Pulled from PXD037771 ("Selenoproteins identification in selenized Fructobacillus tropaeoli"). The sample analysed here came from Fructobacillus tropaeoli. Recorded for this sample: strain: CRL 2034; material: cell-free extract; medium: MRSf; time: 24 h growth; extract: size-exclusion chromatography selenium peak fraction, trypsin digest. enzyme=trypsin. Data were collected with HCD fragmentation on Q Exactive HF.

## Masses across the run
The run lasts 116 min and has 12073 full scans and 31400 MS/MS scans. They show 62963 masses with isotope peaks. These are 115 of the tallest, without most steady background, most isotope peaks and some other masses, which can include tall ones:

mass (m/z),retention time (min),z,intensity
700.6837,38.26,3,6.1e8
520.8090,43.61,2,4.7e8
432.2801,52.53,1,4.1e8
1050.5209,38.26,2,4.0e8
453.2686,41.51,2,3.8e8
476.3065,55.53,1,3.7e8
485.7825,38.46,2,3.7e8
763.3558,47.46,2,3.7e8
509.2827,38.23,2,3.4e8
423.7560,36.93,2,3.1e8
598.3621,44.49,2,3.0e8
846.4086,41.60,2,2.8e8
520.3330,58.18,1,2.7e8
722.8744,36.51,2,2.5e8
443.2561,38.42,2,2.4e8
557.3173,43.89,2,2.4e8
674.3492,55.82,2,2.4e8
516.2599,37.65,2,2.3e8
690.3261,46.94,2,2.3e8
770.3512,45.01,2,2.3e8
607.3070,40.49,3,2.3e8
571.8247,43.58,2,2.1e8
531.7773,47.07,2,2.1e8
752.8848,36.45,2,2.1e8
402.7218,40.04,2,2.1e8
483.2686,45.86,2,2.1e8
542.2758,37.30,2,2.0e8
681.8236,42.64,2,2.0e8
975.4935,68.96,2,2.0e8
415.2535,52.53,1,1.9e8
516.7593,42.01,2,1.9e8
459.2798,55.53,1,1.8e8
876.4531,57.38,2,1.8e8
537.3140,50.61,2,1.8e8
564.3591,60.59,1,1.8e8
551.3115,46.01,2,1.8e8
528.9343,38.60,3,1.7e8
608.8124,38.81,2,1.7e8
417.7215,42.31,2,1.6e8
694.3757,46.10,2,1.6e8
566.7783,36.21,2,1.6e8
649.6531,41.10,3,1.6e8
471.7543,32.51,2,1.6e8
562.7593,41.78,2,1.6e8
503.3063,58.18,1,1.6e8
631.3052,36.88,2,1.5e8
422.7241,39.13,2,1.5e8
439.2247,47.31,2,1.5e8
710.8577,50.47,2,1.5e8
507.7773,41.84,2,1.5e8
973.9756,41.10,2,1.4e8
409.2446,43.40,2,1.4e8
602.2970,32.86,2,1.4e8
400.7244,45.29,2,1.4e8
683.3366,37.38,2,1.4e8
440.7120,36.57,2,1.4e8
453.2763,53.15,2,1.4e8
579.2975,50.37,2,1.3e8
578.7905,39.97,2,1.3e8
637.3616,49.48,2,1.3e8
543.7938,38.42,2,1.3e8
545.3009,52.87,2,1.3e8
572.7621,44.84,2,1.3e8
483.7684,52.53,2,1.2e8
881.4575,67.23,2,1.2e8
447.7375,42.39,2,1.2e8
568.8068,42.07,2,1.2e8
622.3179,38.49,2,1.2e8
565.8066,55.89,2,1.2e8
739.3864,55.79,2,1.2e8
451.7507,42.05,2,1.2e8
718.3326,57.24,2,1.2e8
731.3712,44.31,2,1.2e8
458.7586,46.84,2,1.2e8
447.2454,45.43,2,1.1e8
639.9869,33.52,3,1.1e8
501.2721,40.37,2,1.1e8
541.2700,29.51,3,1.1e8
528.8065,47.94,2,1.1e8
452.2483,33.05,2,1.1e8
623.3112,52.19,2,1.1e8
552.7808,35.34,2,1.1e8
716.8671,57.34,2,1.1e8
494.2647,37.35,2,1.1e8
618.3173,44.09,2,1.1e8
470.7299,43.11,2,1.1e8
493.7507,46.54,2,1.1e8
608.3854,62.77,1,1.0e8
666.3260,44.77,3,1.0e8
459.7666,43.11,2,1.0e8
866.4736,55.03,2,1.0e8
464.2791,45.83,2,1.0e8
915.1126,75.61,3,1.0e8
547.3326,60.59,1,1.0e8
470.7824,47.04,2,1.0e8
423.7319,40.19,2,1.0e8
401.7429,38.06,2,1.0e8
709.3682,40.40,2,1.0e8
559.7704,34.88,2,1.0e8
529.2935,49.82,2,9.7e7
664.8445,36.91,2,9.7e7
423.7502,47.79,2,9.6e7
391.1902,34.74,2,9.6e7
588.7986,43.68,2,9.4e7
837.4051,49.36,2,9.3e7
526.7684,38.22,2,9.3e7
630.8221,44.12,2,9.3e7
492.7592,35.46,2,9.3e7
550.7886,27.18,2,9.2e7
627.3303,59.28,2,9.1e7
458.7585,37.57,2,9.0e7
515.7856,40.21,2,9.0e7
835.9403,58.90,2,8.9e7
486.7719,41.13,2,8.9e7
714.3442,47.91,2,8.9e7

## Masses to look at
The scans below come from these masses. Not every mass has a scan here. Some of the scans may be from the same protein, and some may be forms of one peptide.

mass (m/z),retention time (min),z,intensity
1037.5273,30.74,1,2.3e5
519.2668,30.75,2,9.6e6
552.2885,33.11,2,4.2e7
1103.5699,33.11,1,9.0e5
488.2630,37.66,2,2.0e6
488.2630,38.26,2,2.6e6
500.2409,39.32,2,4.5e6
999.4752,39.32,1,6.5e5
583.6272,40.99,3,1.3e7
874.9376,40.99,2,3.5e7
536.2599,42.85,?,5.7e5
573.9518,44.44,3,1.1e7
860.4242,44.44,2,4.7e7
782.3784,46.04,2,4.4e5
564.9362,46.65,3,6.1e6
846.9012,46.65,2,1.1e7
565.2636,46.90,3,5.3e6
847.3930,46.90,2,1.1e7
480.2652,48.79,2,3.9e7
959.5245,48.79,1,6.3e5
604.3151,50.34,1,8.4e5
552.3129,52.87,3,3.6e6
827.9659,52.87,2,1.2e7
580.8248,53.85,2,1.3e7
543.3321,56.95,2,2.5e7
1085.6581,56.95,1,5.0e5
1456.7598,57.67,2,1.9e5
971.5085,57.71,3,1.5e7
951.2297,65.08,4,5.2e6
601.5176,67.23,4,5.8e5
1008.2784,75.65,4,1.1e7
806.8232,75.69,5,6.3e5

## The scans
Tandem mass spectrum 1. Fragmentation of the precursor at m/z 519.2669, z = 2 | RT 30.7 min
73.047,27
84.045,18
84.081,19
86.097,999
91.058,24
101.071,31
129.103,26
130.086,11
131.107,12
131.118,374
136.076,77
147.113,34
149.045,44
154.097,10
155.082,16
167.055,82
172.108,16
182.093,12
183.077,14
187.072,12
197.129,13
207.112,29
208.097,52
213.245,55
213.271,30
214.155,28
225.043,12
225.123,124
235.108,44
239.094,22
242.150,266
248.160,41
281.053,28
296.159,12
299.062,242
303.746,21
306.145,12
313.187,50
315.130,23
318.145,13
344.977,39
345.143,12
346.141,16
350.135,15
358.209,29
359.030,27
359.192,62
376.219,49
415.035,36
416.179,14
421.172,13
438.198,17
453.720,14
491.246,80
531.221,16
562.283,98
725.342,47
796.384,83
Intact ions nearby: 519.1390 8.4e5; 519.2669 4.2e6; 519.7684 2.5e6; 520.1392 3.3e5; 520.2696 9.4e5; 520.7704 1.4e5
Best match: LQAYADQTK - 0.99
Protein: Exopolysaccharide export protein/domain GumC/Wzc1 (GumC) (R53137_KAKDMLNK_00104, A0ABN9YNG7)
Explained peaks: 147.113 (y1); 248.160 (y2); 376.219 (y3); 491.246 (y4); 562.283 (y5); 725.342 (y6); 796.384 (y7); 242.150 (b2); 313.187 (b3); 129.103 (y1-H2O); 130.086 (y1-NH3); 358.209 (y3-H2O); 359.192 (y3-NH3); 453.720 (y8-H2O++); 225.123 (b2-NH3); 296.159 (b3-NH3); 214.155 (a2); 187.072 (int AD); 207.112 (int AY-CO); 235.108 (int AY); 306.145 (int AYA); 315.130 (int ADQ); 345.143 (int DQT); 350.135 (int YAD); 416.179 (int ADQT); 421.172 (int AYAD); 84.045 (immonium Q-NH3); 84.081 (immonium K-NH3); 86.097 (immonium L/I); 101.071 (immonium Q); 136.076 (immonium Y)

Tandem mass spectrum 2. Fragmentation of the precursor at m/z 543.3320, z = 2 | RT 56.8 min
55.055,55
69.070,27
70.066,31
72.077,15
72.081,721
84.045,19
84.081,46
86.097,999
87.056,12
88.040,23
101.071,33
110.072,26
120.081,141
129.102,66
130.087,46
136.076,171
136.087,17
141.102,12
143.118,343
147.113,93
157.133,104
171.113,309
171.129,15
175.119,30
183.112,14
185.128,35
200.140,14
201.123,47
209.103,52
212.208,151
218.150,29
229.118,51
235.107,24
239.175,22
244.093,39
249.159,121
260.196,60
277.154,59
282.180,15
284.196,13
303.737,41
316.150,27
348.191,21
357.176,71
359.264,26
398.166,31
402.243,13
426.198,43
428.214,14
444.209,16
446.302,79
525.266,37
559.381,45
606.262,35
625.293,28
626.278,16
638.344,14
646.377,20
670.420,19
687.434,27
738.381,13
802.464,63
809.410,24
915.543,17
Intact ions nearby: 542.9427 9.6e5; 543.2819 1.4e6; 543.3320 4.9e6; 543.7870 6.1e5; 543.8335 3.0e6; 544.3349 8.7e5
Best match: VAIDQLSVLK - 0.99
Protein: Exopolysaccharide export protein/domain GumC/Wzc1 (GumC) (R53137_KAKDMLNK_00104, A0ABN9YNG7)
Explained peaks: 147.113 (y1); 260.196 (y2); 359.264 (y3); 446.302 (y4); 559.381 (y5); 687.434 (y6); 802.464 (y7); 915.543 (y8); 171.113 (b2); 284.196 (b3); 129.102 (y1-H2O); 130.087 (y1-NH3); 670.420 (y6-NH3); 143.118 (a2); 157.133 (int AI-CO); 183.112 (int LS-H2O); 185.128 (int AI); 201.123 (int LS); 229.118 (int ID); 244.093 (int DQ); 357.176 (int IDQ); 428.214 (int AIDQ); 444.209 (int DQLS); 72.081 (immonium V); 84.045 (immonium Q-NH3); 84.081 (immonium K-NH3); 86.097 (immonium L/I); 88.040 (immonium D); 101.071 (immonium Q)

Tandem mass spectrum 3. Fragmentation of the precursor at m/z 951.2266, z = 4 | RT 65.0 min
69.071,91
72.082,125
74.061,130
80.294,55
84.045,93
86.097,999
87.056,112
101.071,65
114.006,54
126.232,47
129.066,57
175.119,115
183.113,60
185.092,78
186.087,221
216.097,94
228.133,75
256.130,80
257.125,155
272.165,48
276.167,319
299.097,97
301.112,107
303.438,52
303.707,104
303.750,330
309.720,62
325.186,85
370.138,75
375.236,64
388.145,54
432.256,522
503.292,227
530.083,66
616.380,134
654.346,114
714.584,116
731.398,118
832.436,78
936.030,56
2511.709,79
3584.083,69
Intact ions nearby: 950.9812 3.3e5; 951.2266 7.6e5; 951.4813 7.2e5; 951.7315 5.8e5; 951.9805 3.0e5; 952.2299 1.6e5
Best match: LPNLTDTQAGQANDSITNAVNSGTTNINAATDLAGVTR with an M+2 precursor - 0.85
Protein: Exopolysaccharide export protein/domain GumC/Wzc1 (GumC) (R53137_KAKDMLNK_00104, A0ABN9YNG7)
Explained peaks: 175.119 (y1); 276.167 (y2); 375.236 (y3); 432.256 (y4); 503.292 (y5); 616.380 (y6); 731.398 (y7); 832.436 (y8); 325.186 (b3); 654.346 (b6); 129.066 (int AG); 186.087 (int GQ); 216.097 (int TN); 228.133 (int NL); 257.125 (int QAG); 301.112 (int AND); 388.145 (int ANDS); 72.082 (immonium V); 74.061 (immonium T); 84.045 (immonium Q-NH3); 86.097 (immonium L/I); 87.056 (immonium N); 101.071 (immonium Q)

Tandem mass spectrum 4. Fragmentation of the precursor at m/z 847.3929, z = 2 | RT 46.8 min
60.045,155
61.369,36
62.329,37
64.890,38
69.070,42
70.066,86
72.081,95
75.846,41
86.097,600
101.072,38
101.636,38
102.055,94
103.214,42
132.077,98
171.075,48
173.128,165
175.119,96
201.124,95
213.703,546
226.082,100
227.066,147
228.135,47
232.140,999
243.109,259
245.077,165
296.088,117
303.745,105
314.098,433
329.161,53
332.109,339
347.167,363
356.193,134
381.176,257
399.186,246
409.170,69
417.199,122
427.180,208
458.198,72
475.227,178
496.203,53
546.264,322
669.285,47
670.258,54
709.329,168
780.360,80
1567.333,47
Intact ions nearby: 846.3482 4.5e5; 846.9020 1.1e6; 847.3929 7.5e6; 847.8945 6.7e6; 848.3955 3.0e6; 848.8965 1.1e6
Best match: EDSINQLNAYAQN[+0.9840]GR - 0.99
Protein: Exopolysaccharide export protein/domain GumC/Wzc1 (GumC) (R53137_KAKDMLNK_00104, A0ABN9YNG7)
Explained peaks: 175.119 (y1); 232.140 (y2); 347.167 (y3); 475.227 (y4); 546.264 (y5); 709.329 (y6); 780.360 (y7); 245.077 (b2); 332.109 (b3); 458.198 (y4-NH3); 227.066 (b2-H2O); 314.098 (b3-H2O); 427.180 (b4-H2O); 669.285 (b6-H2O); 102.055 (a1); 173.128 (int SI-CO); 201.124 (int SI); 228.135 (int IN); 243.109 (int NQ); 356.193 (int INQ); 60.045 (immonium S); 86.097 (immonium L/I); 101.072 (immonium Q)

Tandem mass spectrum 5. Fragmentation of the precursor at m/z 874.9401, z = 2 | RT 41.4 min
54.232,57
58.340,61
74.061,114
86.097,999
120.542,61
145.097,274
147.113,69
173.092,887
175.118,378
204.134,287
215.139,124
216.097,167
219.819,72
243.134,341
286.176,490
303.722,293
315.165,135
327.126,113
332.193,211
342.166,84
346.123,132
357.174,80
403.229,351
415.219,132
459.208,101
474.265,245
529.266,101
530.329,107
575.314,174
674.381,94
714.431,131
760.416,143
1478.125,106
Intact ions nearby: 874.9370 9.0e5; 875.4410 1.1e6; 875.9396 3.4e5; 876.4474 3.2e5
Best match: TALENTSATADVTAAQGK - 0.99
Protein: Exopolysaccharide export protein/domain GumC/Wzc1 (GumC) (R53137_KAKDMLNK_00104, A0ABN9YNG7)
Explained peaks: 147.113 (y1); 204.134 (y2); 332.193 (y3); 403.229 (y4); 474.265 (y5); 575.314 (y6); 674.381 (y7); 173.092 (b2); 286.176 (b3); 415.219 (b4); 529.266 (b5); 315.165 (y3-NH3); 74.061 (a1); 145.097 (a2); 215.139 (int LE-CO); 216.097 (int NT); 243.134 (int LE); 357.174 (int LEN); 86.097 (immonium L/I)

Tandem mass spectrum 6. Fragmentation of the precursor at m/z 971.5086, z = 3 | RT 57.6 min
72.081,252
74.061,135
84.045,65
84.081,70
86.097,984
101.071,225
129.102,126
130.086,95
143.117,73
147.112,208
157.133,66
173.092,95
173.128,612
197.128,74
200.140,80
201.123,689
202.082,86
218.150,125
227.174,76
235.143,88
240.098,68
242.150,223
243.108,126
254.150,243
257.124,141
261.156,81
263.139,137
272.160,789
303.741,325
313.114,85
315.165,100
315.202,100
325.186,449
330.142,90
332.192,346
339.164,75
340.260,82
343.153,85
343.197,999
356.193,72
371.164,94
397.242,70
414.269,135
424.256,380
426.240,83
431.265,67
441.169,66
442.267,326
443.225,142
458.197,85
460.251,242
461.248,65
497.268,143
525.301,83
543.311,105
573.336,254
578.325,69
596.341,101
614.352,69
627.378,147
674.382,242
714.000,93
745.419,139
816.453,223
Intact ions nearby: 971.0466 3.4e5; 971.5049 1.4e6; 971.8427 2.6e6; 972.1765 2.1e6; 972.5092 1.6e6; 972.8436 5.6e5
Best match: TVAAVTADQNNGLTAISNQQVAATLQNAK - 0.99
Protein: Exopolysaccharide export protein/domain GumC/Wzc1 (GumC) (R53137_KAKDMLNK_00104, A0ABN9YNG7)
Explained peaks: 147.112 (y1); 74.061 (y1++); 218.150 (y2); 332.192 (y3); 460.251 (y4); 573.336 (y5); 674.382 (y6); 745.419 (y7); 816.453 (y8); 201.123 (b2); 272.160 (b3); 343.197 (b4); 442.267 (b5); 543.311 (b6); 614.352 (b7); 129.102 (y1-H2O); 130.086 (y1-NH3); 200.140 (y2-H2O); 315.165 (y3-NH3); 443.225 (y4-NH3); 254.150 (b3-H2O); 325.186 (b4-H2O); 424.256 (b5-H2O); 525.301 (b6-H2O); 596.341 (b7-H2O); 173.128 (a2); 315.202 (a4); 414.269 (a5); 173.092 (int TA); 202.082 (int SN); 242.150 (int LQ); 243.108 (int QN); 257.124 (int QQ); 330.142 (int SNQ); 356.193 (int QQV); 371.164 (int NQQ); 458.197 (int SNQQ); 72.081 (immonium V); 84.045 (immonium Q-NH3); 84.081 (immonium K-NH3); 86.097 (immonium L/I); 101.071 (immonium Q)

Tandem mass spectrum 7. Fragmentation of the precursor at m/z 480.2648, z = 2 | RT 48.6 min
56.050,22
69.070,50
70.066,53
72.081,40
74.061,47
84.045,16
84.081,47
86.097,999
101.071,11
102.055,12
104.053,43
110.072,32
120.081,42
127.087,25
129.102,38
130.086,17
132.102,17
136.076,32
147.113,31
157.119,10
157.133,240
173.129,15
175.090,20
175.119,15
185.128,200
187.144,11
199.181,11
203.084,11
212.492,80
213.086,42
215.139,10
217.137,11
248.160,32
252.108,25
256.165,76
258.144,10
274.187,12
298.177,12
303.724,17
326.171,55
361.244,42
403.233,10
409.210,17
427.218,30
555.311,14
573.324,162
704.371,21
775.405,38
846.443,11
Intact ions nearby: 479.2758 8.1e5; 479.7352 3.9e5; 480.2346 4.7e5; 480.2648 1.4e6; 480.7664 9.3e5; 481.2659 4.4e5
Best match: IAAMPDLTK - 0.99
Protein: Exopolysaccharide export protein/domain GumC/Wzc1 (GumC) (R53137_KAKDMLNK_00104, A0ABN9YNG7)
Explained peaks: 147.113 (y1); 248.160 (y2); 361.244 (y3); 573.324 (y5); 704.371 (y6); 775.405 (y7); 846.443 (y8); 185.128 (b2); 256.165 (b3); 129.102 (y1-H2O); 130.086 (y1-NH3); 555.311 (y5-H2O); 157.133 (a2); 175.090 (int AM-CO); 187.144 (int LT-CO); 203.084 (int AM); 213.086 (int PD); 215.139 (int LT); 326.171 (int PDL); 427.218 (int PDLT); 70.066 (immonium P); 74.061 (immonium T); 84.081 (immonium K-NH3); 86.097 (immonium L/I); 104.053 (immonium M)

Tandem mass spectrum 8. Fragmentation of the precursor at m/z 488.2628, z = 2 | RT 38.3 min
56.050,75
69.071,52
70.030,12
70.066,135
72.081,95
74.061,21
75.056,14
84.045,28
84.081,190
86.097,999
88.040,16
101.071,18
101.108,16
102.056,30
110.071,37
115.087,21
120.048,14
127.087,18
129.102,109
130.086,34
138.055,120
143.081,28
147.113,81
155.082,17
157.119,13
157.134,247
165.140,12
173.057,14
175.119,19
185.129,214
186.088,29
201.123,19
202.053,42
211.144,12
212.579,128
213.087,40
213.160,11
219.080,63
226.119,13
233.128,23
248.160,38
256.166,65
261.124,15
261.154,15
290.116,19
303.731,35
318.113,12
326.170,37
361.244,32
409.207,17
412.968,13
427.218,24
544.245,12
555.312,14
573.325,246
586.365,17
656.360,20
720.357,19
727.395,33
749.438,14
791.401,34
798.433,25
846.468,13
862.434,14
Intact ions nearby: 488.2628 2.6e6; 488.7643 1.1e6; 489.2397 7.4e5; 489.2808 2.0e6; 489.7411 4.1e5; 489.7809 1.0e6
Against scan 7, this peptide measures about 16.00 Da heavier. Shared peaks include scan 7's b2, b3, y1, y2, y3 and y5. Shifted by that mass: that scan's y6 to 720.357, y7 to 791.401, y8 to 862.434.
Best match: IAAM[+15.9949]PDLTK - 0.99
Protein: Exopolysaccharide export protein/domain GumC/Wzc1 (GumC) (R53137_KAKDMLNK_00104, A0ABN9YNG7)
Explained peaks: 147.113 (y1); 248.160 (y2); 361.244 (y3); 573.325 (y5); 720.357 (y6); 791.401 (y7); 862.434 (y8); 185.129 (b2); 256.166 (b3); 129.102 (y1-H2O); 130.086 (y1-NH3); 555.312 (y5-H2O); 656.360 (y6-CH4SO); 727.395 (y7-CH4SO); 798.433 (y8-CH4SO); 157.134 (a2); 115.087 (int AA-CO); 143.081 (int AA); 213.087 (int PD); 219.080 (int AM[+15.9949]); 290.116 (int AAM[+15.9949]); 326.170 (int PDL); 427.218 (int PDLT); 70.066 (immonium P); 74.061 (immonium T); 84.081 (immonium K-NH3); 86.097 (immonium L/I); 88.040 (immonium D); 101.108 (immonium K)

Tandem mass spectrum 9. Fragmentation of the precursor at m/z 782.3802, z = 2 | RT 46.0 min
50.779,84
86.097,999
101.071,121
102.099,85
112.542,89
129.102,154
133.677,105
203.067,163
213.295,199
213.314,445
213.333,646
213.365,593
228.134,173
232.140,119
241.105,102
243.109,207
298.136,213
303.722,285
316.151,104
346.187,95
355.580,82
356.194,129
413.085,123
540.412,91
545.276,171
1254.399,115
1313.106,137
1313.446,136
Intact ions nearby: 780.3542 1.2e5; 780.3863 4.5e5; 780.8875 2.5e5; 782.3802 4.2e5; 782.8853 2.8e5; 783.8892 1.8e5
Best match: DSINQLNAYAQNGR - 0.75
Protein: Exopolysaccharide export protein/domain GumC/Wzc1 (GumC) (R53137_KAKDMLNK_00104, A0ABN9YNG7), if the peptide is right
Explained peaks: 232.140 (y2); 346.187 (y3); 545.276 (y5); 203.067 (b2); 316.151 (b3); 298.136 (b3-H2O); 356.194 (int INQ); 86.097 (immonium L/I); 101.071 (immonium Q)

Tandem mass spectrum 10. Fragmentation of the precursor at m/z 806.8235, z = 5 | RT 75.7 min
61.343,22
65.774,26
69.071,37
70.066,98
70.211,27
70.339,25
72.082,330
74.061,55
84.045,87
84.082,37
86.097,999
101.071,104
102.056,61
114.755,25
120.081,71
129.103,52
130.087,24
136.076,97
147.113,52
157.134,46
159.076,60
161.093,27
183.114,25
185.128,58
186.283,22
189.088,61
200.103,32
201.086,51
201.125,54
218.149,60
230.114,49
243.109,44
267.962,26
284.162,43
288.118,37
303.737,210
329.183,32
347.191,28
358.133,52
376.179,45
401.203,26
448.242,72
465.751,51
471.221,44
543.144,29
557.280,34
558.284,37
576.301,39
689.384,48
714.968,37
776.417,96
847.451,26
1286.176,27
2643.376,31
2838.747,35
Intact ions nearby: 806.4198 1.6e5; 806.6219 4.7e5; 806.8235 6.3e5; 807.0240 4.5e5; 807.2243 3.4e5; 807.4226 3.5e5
Best match: TSINAATSLAAVTQAQQTGAQAINQDILSAEIASLQTEAK with an M+2 precursor - 0.85
Protein: Exopolysaccharide export protein/domain GumC/Wzc1 (GumC) (R53137_KAKDMLNK_00104, A0ABN9YNG7)
Explained peaks: 147.113 (y1); 74.061 (y1++); 218.149 (y2); 347.191 (y3); 448.242 (y4); 576.301 (y5); 689.384 (y6); 776.417 (y7); 847.451 (y8); 189.088 (b2); 558.284 (b6); 129.103 (y1-H2O); 130.087 (y1-NH3); 201.125 (y2-NH3); 329.183 (y3-H2O); 284.162 (b3-H2O); 161.093 (a2); 157.134 (int LA-CO); 159.076 (int TG); 185.128 (int LA); 200.103 (int QA); 201.086 (int AE); 230.114 (int TQ); 243.109 (int NQ); 288.118 (int SAE); 401.203 (int LSAE); 471.221 (int INQD); 72.082 (immonium V); 84.045 (immonium E-H2O); 84.082 (immonium K-NH3); 86.097 (immonium L/I); 101.071 (immonium Q); 102.056 (immonium E)

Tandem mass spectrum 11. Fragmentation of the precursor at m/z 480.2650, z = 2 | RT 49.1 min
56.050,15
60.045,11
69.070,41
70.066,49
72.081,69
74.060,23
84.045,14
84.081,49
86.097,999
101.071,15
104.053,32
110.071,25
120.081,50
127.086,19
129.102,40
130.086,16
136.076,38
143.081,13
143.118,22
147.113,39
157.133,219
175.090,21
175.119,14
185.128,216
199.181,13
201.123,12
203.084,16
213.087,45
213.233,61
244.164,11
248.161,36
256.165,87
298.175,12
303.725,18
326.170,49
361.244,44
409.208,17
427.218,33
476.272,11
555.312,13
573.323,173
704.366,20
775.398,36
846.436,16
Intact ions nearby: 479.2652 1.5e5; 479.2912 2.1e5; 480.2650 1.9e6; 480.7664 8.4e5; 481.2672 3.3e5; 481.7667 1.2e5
Same precursor as scan 7 and at about the same time. Recurring here: scan 7's b3, y1, y2, y3, y5, y6, y7 and y8.
Best match: IAAMPDLTK - 0.99
Protein: Exopolysaccharide export protein/domain GumC/Wzc1 (GumC) (R53137_KAKDMLNK_00104, A0ABN9YNG7)
Explained peaks: 147.113 (y1); 248.161 (y2); 361.244 (y3); 476.272 (y4); 573.323 (y5); 704.366 (y6); 775.398 (y7); 846.436 (y8); 185.128 (b2); 256.165 (b3); 129.102 (y1-H2O); 130.086 (y1-NH3); 555.312 (y5-H2O); 157.133 (a2); 143.081 (int AA); 175.090 (int AM-CO); 203.084 (int AM); 213.087 (int PD); 326.170 (int PDL); 427.218 (int PDLT); 70.066 (immonium P); 74.060 (immonium T); 84.081 (immonium K-NH3); 86.097 (immonium L/I); 104.053 (immonium M)

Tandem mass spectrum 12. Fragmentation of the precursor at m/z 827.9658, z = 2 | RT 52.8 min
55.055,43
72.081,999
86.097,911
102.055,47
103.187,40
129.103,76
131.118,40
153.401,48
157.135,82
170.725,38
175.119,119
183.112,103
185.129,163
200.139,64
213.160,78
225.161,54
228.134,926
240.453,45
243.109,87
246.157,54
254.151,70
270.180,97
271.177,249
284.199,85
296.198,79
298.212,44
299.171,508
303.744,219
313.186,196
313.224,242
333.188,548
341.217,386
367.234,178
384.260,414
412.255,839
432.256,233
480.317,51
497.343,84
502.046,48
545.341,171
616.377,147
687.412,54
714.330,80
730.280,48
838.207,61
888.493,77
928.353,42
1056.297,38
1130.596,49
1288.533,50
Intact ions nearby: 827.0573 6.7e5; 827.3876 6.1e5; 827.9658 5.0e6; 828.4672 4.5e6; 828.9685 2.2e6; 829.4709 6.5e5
Best match: AGVIAINQSNAALVSAR - 0.99
Protein: Exopolysaccharide export protein/domain GumC/Wzc1 (GumC) (R53137_KAKDMLNK_00104, A0ABN9YNG7)
Explained peaks: 175.119 (y1); 246.157 (y2); 333.188 (y3); 432.256 (y4); 545.341 (y5); 616.377 (y6); 687.412 (y7); 888.493 (y9); 1130.596 (y11); 228.134 (b3); 341.217 (b4); 412.255 (b5); 200.139 (a3); 313.224 (a4); 384.260 (a5); 157.135 (int IA-CO); 185.129 (int IA); 213.160 (int VI); 243.109 (int NQ); 270.180 (int GVI); 284.199 (int VIA); 298.212 (int IAI); 299.171 (int AIN); 72.081 (immonium V); 86.097 (immonium L/I)

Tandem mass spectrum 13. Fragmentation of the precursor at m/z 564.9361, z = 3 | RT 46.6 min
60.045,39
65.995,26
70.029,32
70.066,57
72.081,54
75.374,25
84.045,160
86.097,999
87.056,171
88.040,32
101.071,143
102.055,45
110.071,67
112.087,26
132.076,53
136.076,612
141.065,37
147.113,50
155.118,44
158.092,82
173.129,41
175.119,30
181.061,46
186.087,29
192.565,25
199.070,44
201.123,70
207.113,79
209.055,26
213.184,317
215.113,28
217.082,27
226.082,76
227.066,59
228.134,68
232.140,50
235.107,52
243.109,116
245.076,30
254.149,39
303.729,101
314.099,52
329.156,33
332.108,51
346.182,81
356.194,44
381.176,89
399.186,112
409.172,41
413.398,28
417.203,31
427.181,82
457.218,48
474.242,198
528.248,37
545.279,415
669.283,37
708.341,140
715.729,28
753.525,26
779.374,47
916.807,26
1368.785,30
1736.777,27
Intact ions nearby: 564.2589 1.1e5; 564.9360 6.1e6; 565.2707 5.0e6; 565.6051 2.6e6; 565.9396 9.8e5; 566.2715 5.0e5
Compared with scan 4, the neutral mass is about 0.98 Da lighter. Recurring here: that scan's b2, b3, y1 and y2. Shifted by that mass: that scan's y3 to 346.182, y4 to 474.242, y5 to 545.279, y6 to 708.341, y7 to 779.374.
Best match: EDSINQLNAYAQNGR - 0.99
Protein: Exopolysaccharide export protein/domain GumC/Wzc1 (GumC) (R53137_KAKDMLNK_00104, A0ABN9YNG7)
Explained peaks: 175.119 (y1); 232.140 (y2); 346.182 (y3); 474.242 (y4); 545.279 (y5); 708.341 (y6); 779.374 (y7); 245.076 (b2); 332.108 (b3); 158.092 (y1-NH3); 215.113 (y2-NH3); 329.156 (y3-NH3); 457.218 (y4-NH3); 528.248 (y5-NH3); 227.066 (b2-H2O); 314.099 (b3-H2O); 427.181 (b4-H2O); 669.283 (b6-H2O); 102.055 (a1); 217.082 (a2); 173.129 (int SI-CO); 186.087 (int NA); 201.123 (int SI); 207.113 (int AY-CO); 228.134 (int IN); 235.107 (int AY); 243.109 (int NQ); 356.194 (int INQ); 60.045 (immonium S); 84.045 (immonium E-H2O); 86.097 (immonium L/I); 87.056 (immonium N); 88.040 (immonium D); 101.071 (immonium Q); 112.087 (immonium R-NH3); 136.076 (immonium Y)

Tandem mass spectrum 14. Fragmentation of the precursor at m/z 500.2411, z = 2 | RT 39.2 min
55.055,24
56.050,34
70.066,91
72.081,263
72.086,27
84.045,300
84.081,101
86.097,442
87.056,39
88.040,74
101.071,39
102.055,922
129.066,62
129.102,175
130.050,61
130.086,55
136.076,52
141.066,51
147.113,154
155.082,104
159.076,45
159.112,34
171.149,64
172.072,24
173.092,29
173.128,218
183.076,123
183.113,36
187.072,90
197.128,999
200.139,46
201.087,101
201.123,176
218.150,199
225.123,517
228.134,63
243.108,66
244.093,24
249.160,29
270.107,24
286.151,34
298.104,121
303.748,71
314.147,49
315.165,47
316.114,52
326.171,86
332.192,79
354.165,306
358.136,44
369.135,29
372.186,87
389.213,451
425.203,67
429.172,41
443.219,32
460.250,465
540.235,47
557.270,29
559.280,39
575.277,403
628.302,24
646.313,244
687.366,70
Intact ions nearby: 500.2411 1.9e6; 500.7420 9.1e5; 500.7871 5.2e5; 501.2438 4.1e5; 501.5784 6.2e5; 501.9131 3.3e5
Best match: [-17.0265]-QLEADAGNAK - 0.99
Protein: Exopolysaccharide export protein/domain GumC/Wzc1 (GumC) (R53137_KAKDMLNK_00104, A0ABN9YNG7)
Explained peaks: 147.113 (y1); 218.150 (y2); 332.192 (y3); 389.213 (y4); 460.250 (y5); 575.277 (y6); 646.313 (y7); 225.123 (b2); 354.165 (b3); 425.203 (b4); 540.235 (b5); 129.102 (y1-H2O); 130.086 (y1-NH3); 200.139 (y2-H2O); 201.123 (y2-NH3); 315.165 (y3-NH3); 372.186 (y4-NH3); 557.270 (y6-H2O); 628.302 (y7-H2O); 84.045 (a1); 197.128 (a2); 326.171 (a3); 129.066 (int AG); 159.076 (int AD-CO); 172.072 (int GN); 173.092 (int EA-CO); 183.076 (int EA-H2O); 187.072 (int AD); 201.087 (int EA); 243.108 (int AGN); 244.093 (int DAG); 298.104 (int EAD-H2O); 314.147 (int AGNA); 316.114 (int EAD); 358.136 (int DAGN); 84.081 (immonium K-NH3); 86.097 (immonium L/I); 87.056 (immonium N); 88.040 (immonium D); 101.071 (immonium Q); 102.055 (immonium E)

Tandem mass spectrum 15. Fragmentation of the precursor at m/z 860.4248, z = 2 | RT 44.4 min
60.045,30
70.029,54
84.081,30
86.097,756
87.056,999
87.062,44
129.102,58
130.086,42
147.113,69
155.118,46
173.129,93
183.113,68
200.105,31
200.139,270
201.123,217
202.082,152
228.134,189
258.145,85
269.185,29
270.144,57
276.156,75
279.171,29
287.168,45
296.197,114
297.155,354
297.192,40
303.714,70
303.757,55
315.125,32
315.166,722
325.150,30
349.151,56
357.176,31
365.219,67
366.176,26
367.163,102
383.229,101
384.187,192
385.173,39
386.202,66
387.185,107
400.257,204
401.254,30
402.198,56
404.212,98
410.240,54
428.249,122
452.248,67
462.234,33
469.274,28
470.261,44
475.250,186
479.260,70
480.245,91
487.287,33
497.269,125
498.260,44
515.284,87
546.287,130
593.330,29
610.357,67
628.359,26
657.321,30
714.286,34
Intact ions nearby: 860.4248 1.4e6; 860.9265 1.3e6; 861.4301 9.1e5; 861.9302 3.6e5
Best match: LSNLSLSTDDQAAQEK - 0.99
Protein: Exopolysaccharide export protein/domain GumC/Wzc1 (GumC) (R53137_KAKDMLNK_00104, A0ABN9YNG7)
Explained peaks: 147.113 (y1); 276.156 (y2); 404.212 (y3); 475.250 (y4); 546.287 (y5); 201.123 (b2); 315.166 (b3); 428.249 (b4); 515.284 (b5); 628.359 (b6); 129.102 (y1-H2O); 130.086 (y1-NH3); 258.145 (y2-H2O); 386.202 (y3-H2O); 387.185 (y3-NH3); 657.321 (y6-NH3); 183.113 (b2-H2O); 297.155 (b3-H2O); 410.240 (b4-H2O); 497.269 (b5-H2O); 498.260 (b5-NH3); 610.357 (b6-H2O); 173.129 (a2); 287.168 (a3); 400.257 (a4); 487.287 (a5); 200.105 (int QA); 200.139 (int NL-CO); 202.082 (int SN); 228.134 (int NL); 402.198 (int SNLS); 60.045 (immonium S); 84.081 (immonium K-NH3); 86.097 (immonium L/I); 87.056 (immonium N)

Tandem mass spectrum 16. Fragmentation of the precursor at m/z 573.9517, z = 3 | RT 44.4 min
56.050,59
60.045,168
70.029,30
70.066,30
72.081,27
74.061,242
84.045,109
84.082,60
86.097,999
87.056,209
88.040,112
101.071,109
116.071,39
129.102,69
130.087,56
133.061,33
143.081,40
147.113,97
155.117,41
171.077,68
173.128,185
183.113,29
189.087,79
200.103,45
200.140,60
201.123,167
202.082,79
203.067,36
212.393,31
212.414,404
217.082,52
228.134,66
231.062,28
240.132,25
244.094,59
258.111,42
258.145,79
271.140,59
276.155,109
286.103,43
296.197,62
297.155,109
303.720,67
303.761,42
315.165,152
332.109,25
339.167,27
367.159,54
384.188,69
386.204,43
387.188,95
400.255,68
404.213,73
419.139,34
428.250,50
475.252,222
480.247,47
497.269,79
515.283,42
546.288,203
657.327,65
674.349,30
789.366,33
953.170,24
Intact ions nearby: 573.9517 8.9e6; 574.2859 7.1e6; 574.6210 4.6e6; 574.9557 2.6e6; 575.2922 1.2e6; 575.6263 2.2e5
The same neutral mass as scan 15, in a different charge state and at about the same time. The peaks in common include scan 15's b3, b4, b5, y1, y2, y3, y4 and y5.
Best match: LSNLSLSTDDQAAQEK - 0.99
Protein: Exopolysaccharide export protein/domain GumC/Wzc1 (GumC) (R53137_KAKDMLNK_00104, A0ABN9YNG7)
Explained peaks: 147.113 (y1); 74.061 (y1++); 276.155 (y2); 404.213 (y3); 475.252 (y4); 546.288 (y5); 674.349 (y6); 789.366 (y7); 201.123 (b2); 315.165 (b3); 428.250 (b4); 515.283 (b5); 129.102 (y1-H2O); 130.087 (y1-NH3); 258.145 (y2-H2O); 386.204 (y3-H2O); 387.188 (y3-NH3); 657.327 (y6-NH3); 183.113 (b2-H2O); 297.155 (b3-H2O); 497.269 (b5-H2O); 173.128 (a2); 400.255 (a4); 143.081 (int AA); 171.077 (int ST-H2O); 189.087 (int ST); 200.103 (int QA); 200.140 (int NL-CO); 202.082 (int SN); 203.067 (int DD-CO); 217.082 (int TD); 228.134 (int NL); 231.062 (int DD); 244.094 (int DQ); 271.140 (int QAA); 332.109 (int TDD); 419.139 (int STDD); 60.045 (immonium S); 84.045 (immonium E-H2O); 84.082 (immonium K-NH3); 86.097 (immonium L/I); 87.056 (immonium N); 88.040 (immonium D); 101.071 (immonium Q)

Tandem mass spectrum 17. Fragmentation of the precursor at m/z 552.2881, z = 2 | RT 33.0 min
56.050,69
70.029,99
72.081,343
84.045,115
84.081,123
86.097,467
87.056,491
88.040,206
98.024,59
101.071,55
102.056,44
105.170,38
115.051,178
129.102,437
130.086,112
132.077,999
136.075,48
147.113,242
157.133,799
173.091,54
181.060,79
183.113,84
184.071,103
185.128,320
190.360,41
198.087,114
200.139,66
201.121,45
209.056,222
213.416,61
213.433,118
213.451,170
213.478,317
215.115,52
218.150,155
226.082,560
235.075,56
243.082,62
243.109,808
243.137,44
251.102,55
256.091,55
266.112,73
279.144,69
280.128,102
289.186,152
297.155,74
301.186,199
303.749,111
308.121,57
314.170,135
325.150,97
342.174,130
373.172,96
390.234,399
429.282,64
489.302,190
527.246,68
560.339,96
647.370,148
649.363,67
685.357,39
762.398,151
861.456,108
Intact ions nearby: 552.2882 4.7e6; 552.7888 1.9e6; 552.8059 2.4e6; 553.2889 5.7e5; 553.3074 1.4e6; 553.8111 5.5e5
Best match: NQVDSAVTAAK - 0.99
Protein: Exopolysaccharide export protein/domain GumC/Wzc1 (GumC) (R53137_KAKDMLNK_00104, A0ABN9YNG7)
Explained peaks: 147.113 (y1); 218.150 (y2); 289.186 (y3); 390.234 (y4); 489.302 (y5); 560.339 (y6); 647.370 (y7); 762.398 (y8); 243.109 (b2); 342.174 (b3); 129.102 (y1-H2O); 130.086 (y1-NH3); 200.139 (y2-H2O); 201.121 (y2-NH3); 226.082 (b2-NH3); 325.150 (b3-NH3); 87.056 (a1); 215.115 (a2); 373.172 (int VDSA); 72.081 (immonium V); 84.045 (immonium Q-NH3); 84.081 (immonium K-NH3); 88.040 (immonium D); 101.071 (immonium Q)
Probable co-eluting peptide: AIEAAGYKPGK [z=2] - 185.128 (b2); 301.186 (y3); 314.170 (b3); 429.282 (y4); 649.363 (y6)

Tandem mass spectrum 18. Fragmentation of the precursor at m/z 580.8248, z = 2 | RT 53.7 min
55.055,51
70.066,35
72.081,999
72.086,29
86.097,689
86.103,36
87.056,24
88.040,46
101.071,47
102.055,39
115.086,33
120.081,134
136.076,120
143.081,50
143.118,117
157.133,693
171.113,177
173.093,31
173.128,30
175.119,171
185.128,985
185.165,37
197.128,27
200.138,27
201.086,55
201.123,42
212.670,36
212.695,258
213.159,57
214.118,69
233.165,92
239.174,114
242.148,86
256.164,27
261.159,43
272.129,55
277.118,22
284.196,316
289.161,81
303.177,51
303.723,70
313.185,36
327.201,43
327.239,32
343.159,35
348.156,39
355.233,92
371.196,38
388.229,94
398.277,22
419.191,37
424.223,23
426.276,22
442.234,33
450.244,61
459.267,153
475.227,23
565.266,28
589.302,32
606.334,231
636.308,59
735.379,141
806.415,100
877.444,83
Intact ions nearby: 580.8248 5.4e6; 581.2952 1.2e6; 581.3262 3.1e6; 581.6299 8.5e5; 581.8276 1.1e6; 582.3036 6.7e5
Best match: ALVAAEFAVNR - 0.99
Protein: Exopolysaccharide export protein/domain GumC/Wzc1 (GumC) (R53137_KAKDMLNK_00104, A0ABN9YNG7)
Explained peaks: 175.119 (y1); 289.161 (y2); 388.229 (y3); 459.267 (y4); 606.334 (y5); 735.379 (y6); 806.415 (y7); 877.444 (y8); 185.128 (b2); 284.196 (b3); 355.233 (b4); 589.302 (y5-NH3); 157.133 (a2); 327.239 (a4); 115.086 (int AA-CO); 143.081 (int AA); 143.118 (int VA-CO); 171.113 (int VA); 173.093 (int AE-CO); 185.165 (int LV-CO); 201.086 (int AE); 213.159 (int LV); 214.118 (int VN); 242.148 (int VAA); 277.118 (int EF); 348.156 (int AEF); 419.191 (int AAEF); 72.081 (immonium V); 86.097 (immonium L/I); 87.056 (immonium N); 102.055 (immonium E); 120.081 (immonium F)

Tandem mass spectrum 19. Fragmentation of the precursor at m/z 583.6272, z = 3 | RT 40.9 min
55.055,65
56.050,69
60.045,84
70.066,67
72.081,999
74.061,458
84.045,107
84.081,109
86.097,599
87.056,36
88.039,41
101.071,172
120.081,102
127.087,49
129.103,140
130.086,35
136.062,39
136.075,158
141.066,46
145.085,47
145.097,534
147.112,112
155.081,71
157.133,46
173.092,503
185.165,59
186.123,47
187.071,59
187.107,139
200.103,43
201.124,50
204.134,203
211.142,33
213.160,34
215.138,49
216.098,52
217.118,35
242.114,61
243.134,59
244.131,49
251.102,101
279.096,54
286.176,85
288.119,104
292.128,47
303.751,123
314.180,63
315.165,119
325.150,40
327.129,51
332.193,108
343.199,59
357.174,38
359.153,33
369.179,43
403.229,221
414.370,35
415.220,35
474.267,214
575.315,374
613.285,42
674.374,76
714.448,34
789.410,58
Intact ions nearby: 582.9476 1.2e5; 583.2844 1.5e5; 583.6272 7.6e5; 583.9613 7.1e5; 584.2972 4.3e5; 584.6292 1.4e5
The same neutral mass as scan 5, at another charge and at about the same time. Recurring here: that scan's b3, b4, y1, y2, y3, y4, y5 and y6.
Best match: TALENTSATADVTAAQGK - 0.99
Protein: Exopolysaccharide export protein/domain GumC/Wzc1 (GumC) (R53137_KAKDMLNK_00104, A0ABN9YNG7)
Explained peaks: 147.112 (y1); 74.061 (y1++); 204.134 (y2); 332.193 (y3); 403.229 (y4); 474.267 (y5); 575.315 (y6); 789.410 (y8); 173.092 (b2); 286.176 (b3); 415.220 (b4); 129.103 (y1-H2O); 130.086 (y1-NH3); 186.123 (y2-H2O); 187.107 (y2-NH3); 314.180 (y3-H2O); 315.165 (y3-NH3); 155.081 (b2-H2O); 613.285 (b6-NH3); 145.097 (a2); 187.071 (int AD); 200.103 (int AQ); 201.124 (int VT); 215.138 (int LE-CO); 216.098 (int NT); 243.134 (int LE); 244.131 (int ATA); 288.119 (int TAD); 343.199 (int VTAA); 357.174 (int LEN); 359.153 (int ATAD); 60.045 (immonium S); 72.081 (immonium V); 84.045 (immonium E-H2O); 84.081 (immonium K-NH3); 86.097 (immonium L/I); 87.056 (immonium N); 88.039 (immonium D); 101.071 (immonium Q)

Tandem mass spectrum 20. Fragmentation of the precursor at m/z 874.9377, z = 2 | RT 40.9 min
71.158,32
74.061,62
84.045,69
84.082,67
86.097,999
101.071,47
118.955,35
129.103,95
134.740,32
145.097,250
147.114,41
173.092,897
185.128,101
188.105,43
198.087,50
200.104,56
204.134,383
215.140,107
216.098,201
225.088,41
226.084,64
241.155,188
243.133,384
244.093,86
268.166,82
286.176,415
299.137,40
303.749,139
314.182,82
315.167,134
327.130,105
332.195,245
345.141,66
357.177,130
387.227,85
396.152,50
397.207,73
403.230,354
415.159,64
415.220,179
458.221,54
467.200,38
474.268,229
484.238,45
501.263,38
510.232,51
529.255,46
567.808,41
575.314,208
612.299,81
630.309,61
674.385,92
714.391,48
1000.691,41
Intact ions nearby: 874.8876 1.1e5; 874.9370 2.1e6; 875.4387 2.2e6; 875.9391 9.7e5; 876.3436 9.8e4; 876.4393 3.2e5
The same neutral mass as scan 19, in a different charge state and at about the same time. Recurring here: scan 19's b3, b4, y1, y2, y3, y4, y5 and y6.
Best match: TALENTSATADVTAAQGK - 0.99
Protein: Exopolysaccharide export protein/domain GumC/Wzc1 (GumC) (R53137_KAKDMLNK_00104, A0ABN9YNG7)
Explained peaks: 147.114 (y1); 204.134 (y2); 332.195 (y3); 403.230 (y4); 474.268 (y5); 575.314 (y6); 674.385 (y7); 173.092 (b2); 286.176 (b3); 415.220 (b4); 529.255 (b5); 630.309 (b6); 129.103 (y1-H2O); 314.182 (y3-H2O); 315.167 (y3-NH3); 268.166 (b3-H2O); 397.207 (b4-H2O); 612.299 (b6-H2O); 74.061 (a1); 145.097 (a2); 501.263 (a5); 185.128 (int AL); 188.105 (int NT-CO); 198.087 (int NT-H2O); 200.104 (int AQ); 215.140 (int LE-CO); 216.098 (int NT); 226.084 (int EN-H2O); 243.133 (int LE); 244.093 (int EN); 327.130 (int ENT-H2O); 345.141 (int ENT); 357.177 (int LEN); 458.221 (int LENT); 84.045 (immonium E-H2O); 84.082 (immonium K-NH3); 86.097 (immonium L/I); 101.071 (immonium Q)

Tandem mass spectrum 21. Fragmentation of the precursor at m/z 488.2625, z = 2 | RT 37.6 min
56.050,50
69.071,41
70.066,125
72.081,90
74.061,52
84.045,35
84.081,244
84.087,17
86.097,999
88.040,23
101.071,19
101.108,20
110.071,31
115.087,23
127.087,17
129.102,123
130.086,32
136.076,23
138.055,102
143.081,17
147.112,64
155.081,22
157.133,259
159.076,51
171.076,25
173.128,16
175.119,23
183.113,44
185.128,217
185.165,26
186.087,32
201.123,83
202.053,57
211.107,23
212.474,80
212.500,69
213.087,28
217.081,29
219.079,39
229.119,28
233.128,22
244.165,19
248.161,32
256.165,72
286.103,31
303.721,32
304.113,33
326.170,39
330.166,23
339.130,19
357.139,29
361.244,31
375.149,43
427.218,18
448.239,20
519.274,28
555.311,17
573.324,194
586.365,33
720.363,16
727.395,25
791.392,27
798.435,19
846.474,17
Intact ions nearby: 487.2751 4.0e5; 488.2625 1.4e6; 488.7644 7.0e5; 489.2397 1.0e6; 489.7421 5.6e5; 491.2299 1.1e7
The same precursor as scan 8. The peaks in common include that scan's b2, b3, y1, y2, y3, y5, y6 and y7.
Best match: IAAM[+15.9949]PDLTK - 0.99
Protein: Exopolysaccharide export protein/domain GumC/Wzc1 (GumC) (R53137_KAKDMLNK_00104, A0ABN9YNG7)
Explained peaks: 147.112 (y1); 248.161 (y2); 361.244 (y3); 573.324 (y5); 720.363 (y6); 791.392 (y7); 185.128 (b2); 256.165 (b3); 129.102 (y1-H2O); 130.086 (y1-NH3); 555.311 (y5-H2O); 727.395 (y7-CH4SO); 798.435 (y8-CH4SO); 157.133 (a2); 115.087 (int AA-CO); 143.081 (int AA); 201.123 (int DL-CO); 213.087 (int PD); 219.079 (int AM[+15.9949]); 229.119 (int DL); 326.170 (int PDL); 330.166 (int DLT); 427.218 (int PDLT); 70.066 (immonium P); 74.061 (immonium T); 84.081 (immonium K-NH3); 86.097 (immonium L/I); 88.040 (immonium D); 101.108 (immonium K)

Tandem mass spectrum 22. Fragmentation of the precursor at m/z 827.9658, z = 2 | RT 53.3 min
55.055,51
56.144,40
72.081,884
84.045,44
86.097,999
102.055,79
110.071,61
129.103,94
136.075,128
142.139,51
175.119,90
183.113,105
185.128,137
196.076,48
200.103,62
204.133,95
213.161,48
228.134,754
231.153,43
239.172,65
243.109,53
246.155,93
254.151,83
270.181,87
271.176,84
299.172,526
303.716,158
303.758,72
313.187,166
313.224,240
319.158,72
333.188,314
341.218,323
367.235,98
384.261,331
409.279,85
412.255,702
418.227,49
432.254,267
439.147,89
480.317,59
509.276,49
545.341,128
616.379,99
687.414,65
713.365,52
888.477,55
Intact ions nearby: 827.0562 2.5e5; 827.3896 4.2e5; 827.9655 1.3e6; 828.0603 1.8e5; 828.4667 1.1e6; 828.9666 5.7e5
The same precursor as scan 12 and at about the same time. The peaks in common include that scan's b5, y1, y2, y3, y4, y5, y6 and y7.
Best match: AGVIAINQSNAALVSAR - 0.99
Protein: Exopolysaccharide export protein/domain GumC/Wzc1 (GumC) (R53137_KAKDMLNK_00104, A0ABN9YNG7)
Explained peaks: 175.119 (y1); 246.155 (y2); 333.188 (y3); 432.254 (y4); 545.341 (y5); 616.379 (y6); 687.414 (y7); 228.134 (b3); 341.218 (b4); 412.255 (b5); 313.224 (a4); 384.261 (a5); 185.128 (int IA); 213.161 (int VI); 243.109 (int NQ); 270.181 (int GVI); 299.172 (int AIN); 72.081 (immonium V); 84.045 (immonium Q-NH3); 86.097 (immonium L/I)

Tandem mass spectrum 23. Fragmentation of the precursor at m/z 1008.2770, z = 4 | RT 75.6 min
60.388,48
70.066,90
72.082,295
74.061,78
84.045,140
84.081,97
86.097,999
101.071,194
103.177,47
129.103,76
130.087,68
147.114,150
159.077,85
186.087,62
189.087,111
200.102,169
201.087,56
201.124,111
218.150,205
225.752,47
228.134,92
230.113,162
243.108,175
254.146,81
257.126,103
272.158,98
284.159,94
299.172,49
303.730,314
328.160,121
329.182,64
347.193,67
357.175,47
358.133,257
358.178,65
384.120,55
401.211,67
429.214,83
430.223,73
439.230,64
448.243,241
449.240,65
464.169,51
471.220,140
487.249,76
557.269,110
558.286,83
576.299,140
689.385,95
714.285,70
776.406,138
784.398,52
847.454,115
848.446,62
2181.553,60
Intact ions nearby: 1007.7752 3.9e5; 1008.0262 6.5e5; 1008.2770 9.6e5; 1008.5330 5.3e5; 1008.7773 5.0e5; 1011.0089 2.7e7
Best match: TSINAATSLAAVTQAQQTGAQAINQDILSAEIASLQTEAK with an M+2 precursor - 0.85
Protein: Exopolysaccharide export protein/domain GumC/Wzc1 (GumC) (R53137_KAKDMLNK_00104, A0ABN9YNG7)
Explained peaks: 147.114 (y1); 74.061 (y1++); 218.150 (y2); 347.193 (y3); 448.243 (y4); 576.299 (y5); 689.385 (y6); 776.406 (y7); 847.454 (y8); 189.087 (b2); 487.249 (b5); 558.286 (b6); 129.103 (y1-H2O); 130.087 (y1-NH3); 201.124 (y2-NH3); 329.182 (y3-H2O); 430.223 (y4-H2O); 284.159 (b3-H2O); 159.077 (int TG); 186.087 (int NA); 200.102 (int QA); 201.087 (int AE); 228.134 (int IN); 230.113 (int TQ); 243.108 (int NQ); 257.126 (int QQ); 272.158 (int SLA); 299.172 (int INA); 328.160 (int QAQ); 357.175 (int QDI); 471.220 (int INQD); 72.082 (immonium V); 84.045 (immonium E-H2O); 84.081 (immonium K-NH3); 86.097 (immonium L/I); 101.071 (immonium Q)

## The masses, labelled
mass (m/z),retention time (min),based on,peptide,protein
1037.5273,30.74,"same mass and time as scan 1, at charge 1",LQAYADQTK,Exopolysaccharide export protein/domain GumC/Wzc1 (GumC) (A0ABN9YNG7)
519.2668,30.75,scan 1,LQAYADQTK,Exopolysaccharide export protein/domain GumC/Wzc1 (GumC) (A0ABN9YNG7)
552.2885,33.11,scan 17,NQVDSAVTAAK,Exopolysaccharide export protein/domain GumC/Wzc1 (GumC) (A0ABN9YNG7)
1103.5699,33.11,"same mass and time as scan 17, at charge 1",NQVDSAVTAAK,Exopolysaccharide export protein/domain GumC/Wzc1 (GumC) (A0ABN9YNG7)
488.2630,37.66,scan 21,IAAM[+15.9949]PDLTK,Exopolysaccharide export protein/domain GumC/Wzc1 (GumC) (A0ABN9YNG7)
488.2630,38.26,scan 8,IAAM[+15.9949]PDLTK,Exopolysaccharide export protein/domain GumC/Wzc1 (GumC) (A0ABN9YNG7)
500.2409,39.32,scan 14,[-17.0265]-QLEADAGNAK,Exopolysaccharide export protein/domain GumC/Wzc1 (GumC) (A0ABN9YNG7)
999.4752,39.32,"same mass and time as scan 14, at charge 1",[-17.0265]-QLEADAGNAK,Exopolysaccharide export protein/domain GumC/Wzc1 (GumC) (A0ABN9YNG7)
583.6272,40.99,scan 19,TALENTSATADVTAAQGK,Exopolysaccharide export protein/domain GumC/Wzc1 (GumC) (A0ABN9YNG7)
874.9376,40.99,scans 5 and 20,TALENTSATADVTAAQGK,Exopolysaccharide export protein/domain GumC/Wzc1 (GumC) (A0ABN9YNG7)
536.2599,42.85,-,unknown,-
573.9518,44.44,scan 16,LSNLSLSTDDQAAQEK,Exopolysaccharide export protein/domain GumC/Wzc1 (GumC) (A0ABN9YNG7)
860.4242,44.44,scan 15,LSNLSLSTDDQAAQEK,Exopolysaccharide export protein/domain GumC/Wzc1 (GumC) (A0ABN9YNG7)
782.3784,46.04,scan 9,DSINQLNAYAQNGR (uncertain),"Exopolysaccharide export protein/domain GumC/Wzc1 (GumC) (A0ABN9YNG7), if the peptide is right"
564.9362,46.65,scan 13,EDSINQLNAYAQNGR,Exopolysaccharide export protein/domain GumC/Wzc1 (GumC) (A0ABN9YNG7)
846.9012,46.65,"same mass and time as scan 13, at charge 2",EDSINQLNAYAQNGR,Exopolysaccharide export protein/domain GumC/Wzc1 (GumC) (A0ABN9YNG7)
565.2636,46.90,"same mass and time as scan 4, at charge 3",EDSINQLNAYAQN[+0.9840]GR,Exopolysaccharide export protein/domain GumC/Wzc1 (GumC) (A0ABN9YNG7)
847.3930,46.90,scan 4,EDSINQLNAYAQN[+0.9840]GR,Exopolysaccharide export protein/domain GumC/Wzc1 (GumC) (A0ABN9YNG7)
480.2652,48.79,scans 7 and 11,IAAMPDLTK,Exopolysaccharide export protein/domain GumC/Wzc1 (GumC) (A0ABN9YNG7)
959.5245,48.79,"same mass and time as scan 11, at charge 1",IAAMPDLTK,Exopolysaccharide export protein/domain GumC/Wzc1 (GumC) (A0ABN9YNG7)
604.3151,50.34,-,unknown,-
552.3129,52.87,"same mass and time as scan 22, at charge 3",AGVIAINQSNAALVSAR,Exopolysaccharide export protein/domain GumC/Wzc1 (GumC) (A0ABN9YNG7)
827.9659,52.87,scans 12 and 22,AGVIAINQSNAALVSAR,Exopolysaccharide export protein/domain GumC/Wzc1 (GumC) (A0ABN9YNG7)
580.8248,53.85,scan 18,ALVAAEFAVNR,Exopolysaccharide export protein/domain GumC/Wzc1 (GumC) (A0ABN9YNG7)
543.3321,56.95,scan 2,VAIDQLSVLK,Exopolysaccharide export protein/domain GumC/Wzc1 (GumC) (A0ABN9YNG7)
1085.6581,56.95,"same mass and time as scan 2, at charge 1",VAIDQLSVLK,Exopolysaccharide export protein/domain GumC/Wzc1 (GumC) (A0ABN9YNG7)
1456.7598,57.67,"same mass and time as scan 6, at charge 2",TVAAVTADQNNGLTAISNQQVAATLQNAK,Exopolysaccharide export protein/domain GumC/Wzc1 (GumC) (A0ABN9YNG7)
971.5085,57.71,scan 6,TVAAVTADQNNGLTAISNQQVAATLQNAK,Exopolysaccharide export protein/domain GumC/Wzc1 (GumC) (A0ABN9YNG7)
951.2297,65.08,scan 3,LPNLTDTQAGQANDSITNAVNSGTTNINAATDLAGVTR with an M+2 precursor,Exopolysaccharide export protein/domain GumC/Wzc1 (GumC) (A0ABN9YNG7)
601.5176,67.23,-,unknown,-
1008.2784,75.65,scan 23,TSINAATSLAAVTQAQQTGAQAINQDILSAEIASLQTEAK with an M+2 precursor,Exopolysaccharide export protein/domain GumC/Wzc1 (GumC) (A0ABN9YNG7)
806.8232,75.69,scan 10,TSINAATSLAAVTQAQQTGAQAINQDILSAEIASLQTEAK with an M+2 precursor,Exopolysaccharide export protein/domain GumC/Wzc1 (GumC) (A0ABN9YNG7)

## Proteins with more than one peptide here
- Scans 1, 2, 3, 4, 5, 6, 7, 8, 10, 11, 12, 13, 14, 15, 16, 17, 18, 19, 20, 21, 22 and 23: 13 peptides of Exopolysaccharide export protein/domain GumC/Wzc1 (GumC) (R53137_KAKDMLNK_00104, A0ABN9YNG7). These scans cover residues 1542-1550, 1626-1635, 1644-1654, 1662-1705, 1711-1776, 1819-1836, 1958-2023 and 2026-2034 of its 5165 residues. Scan 9 may belong here too.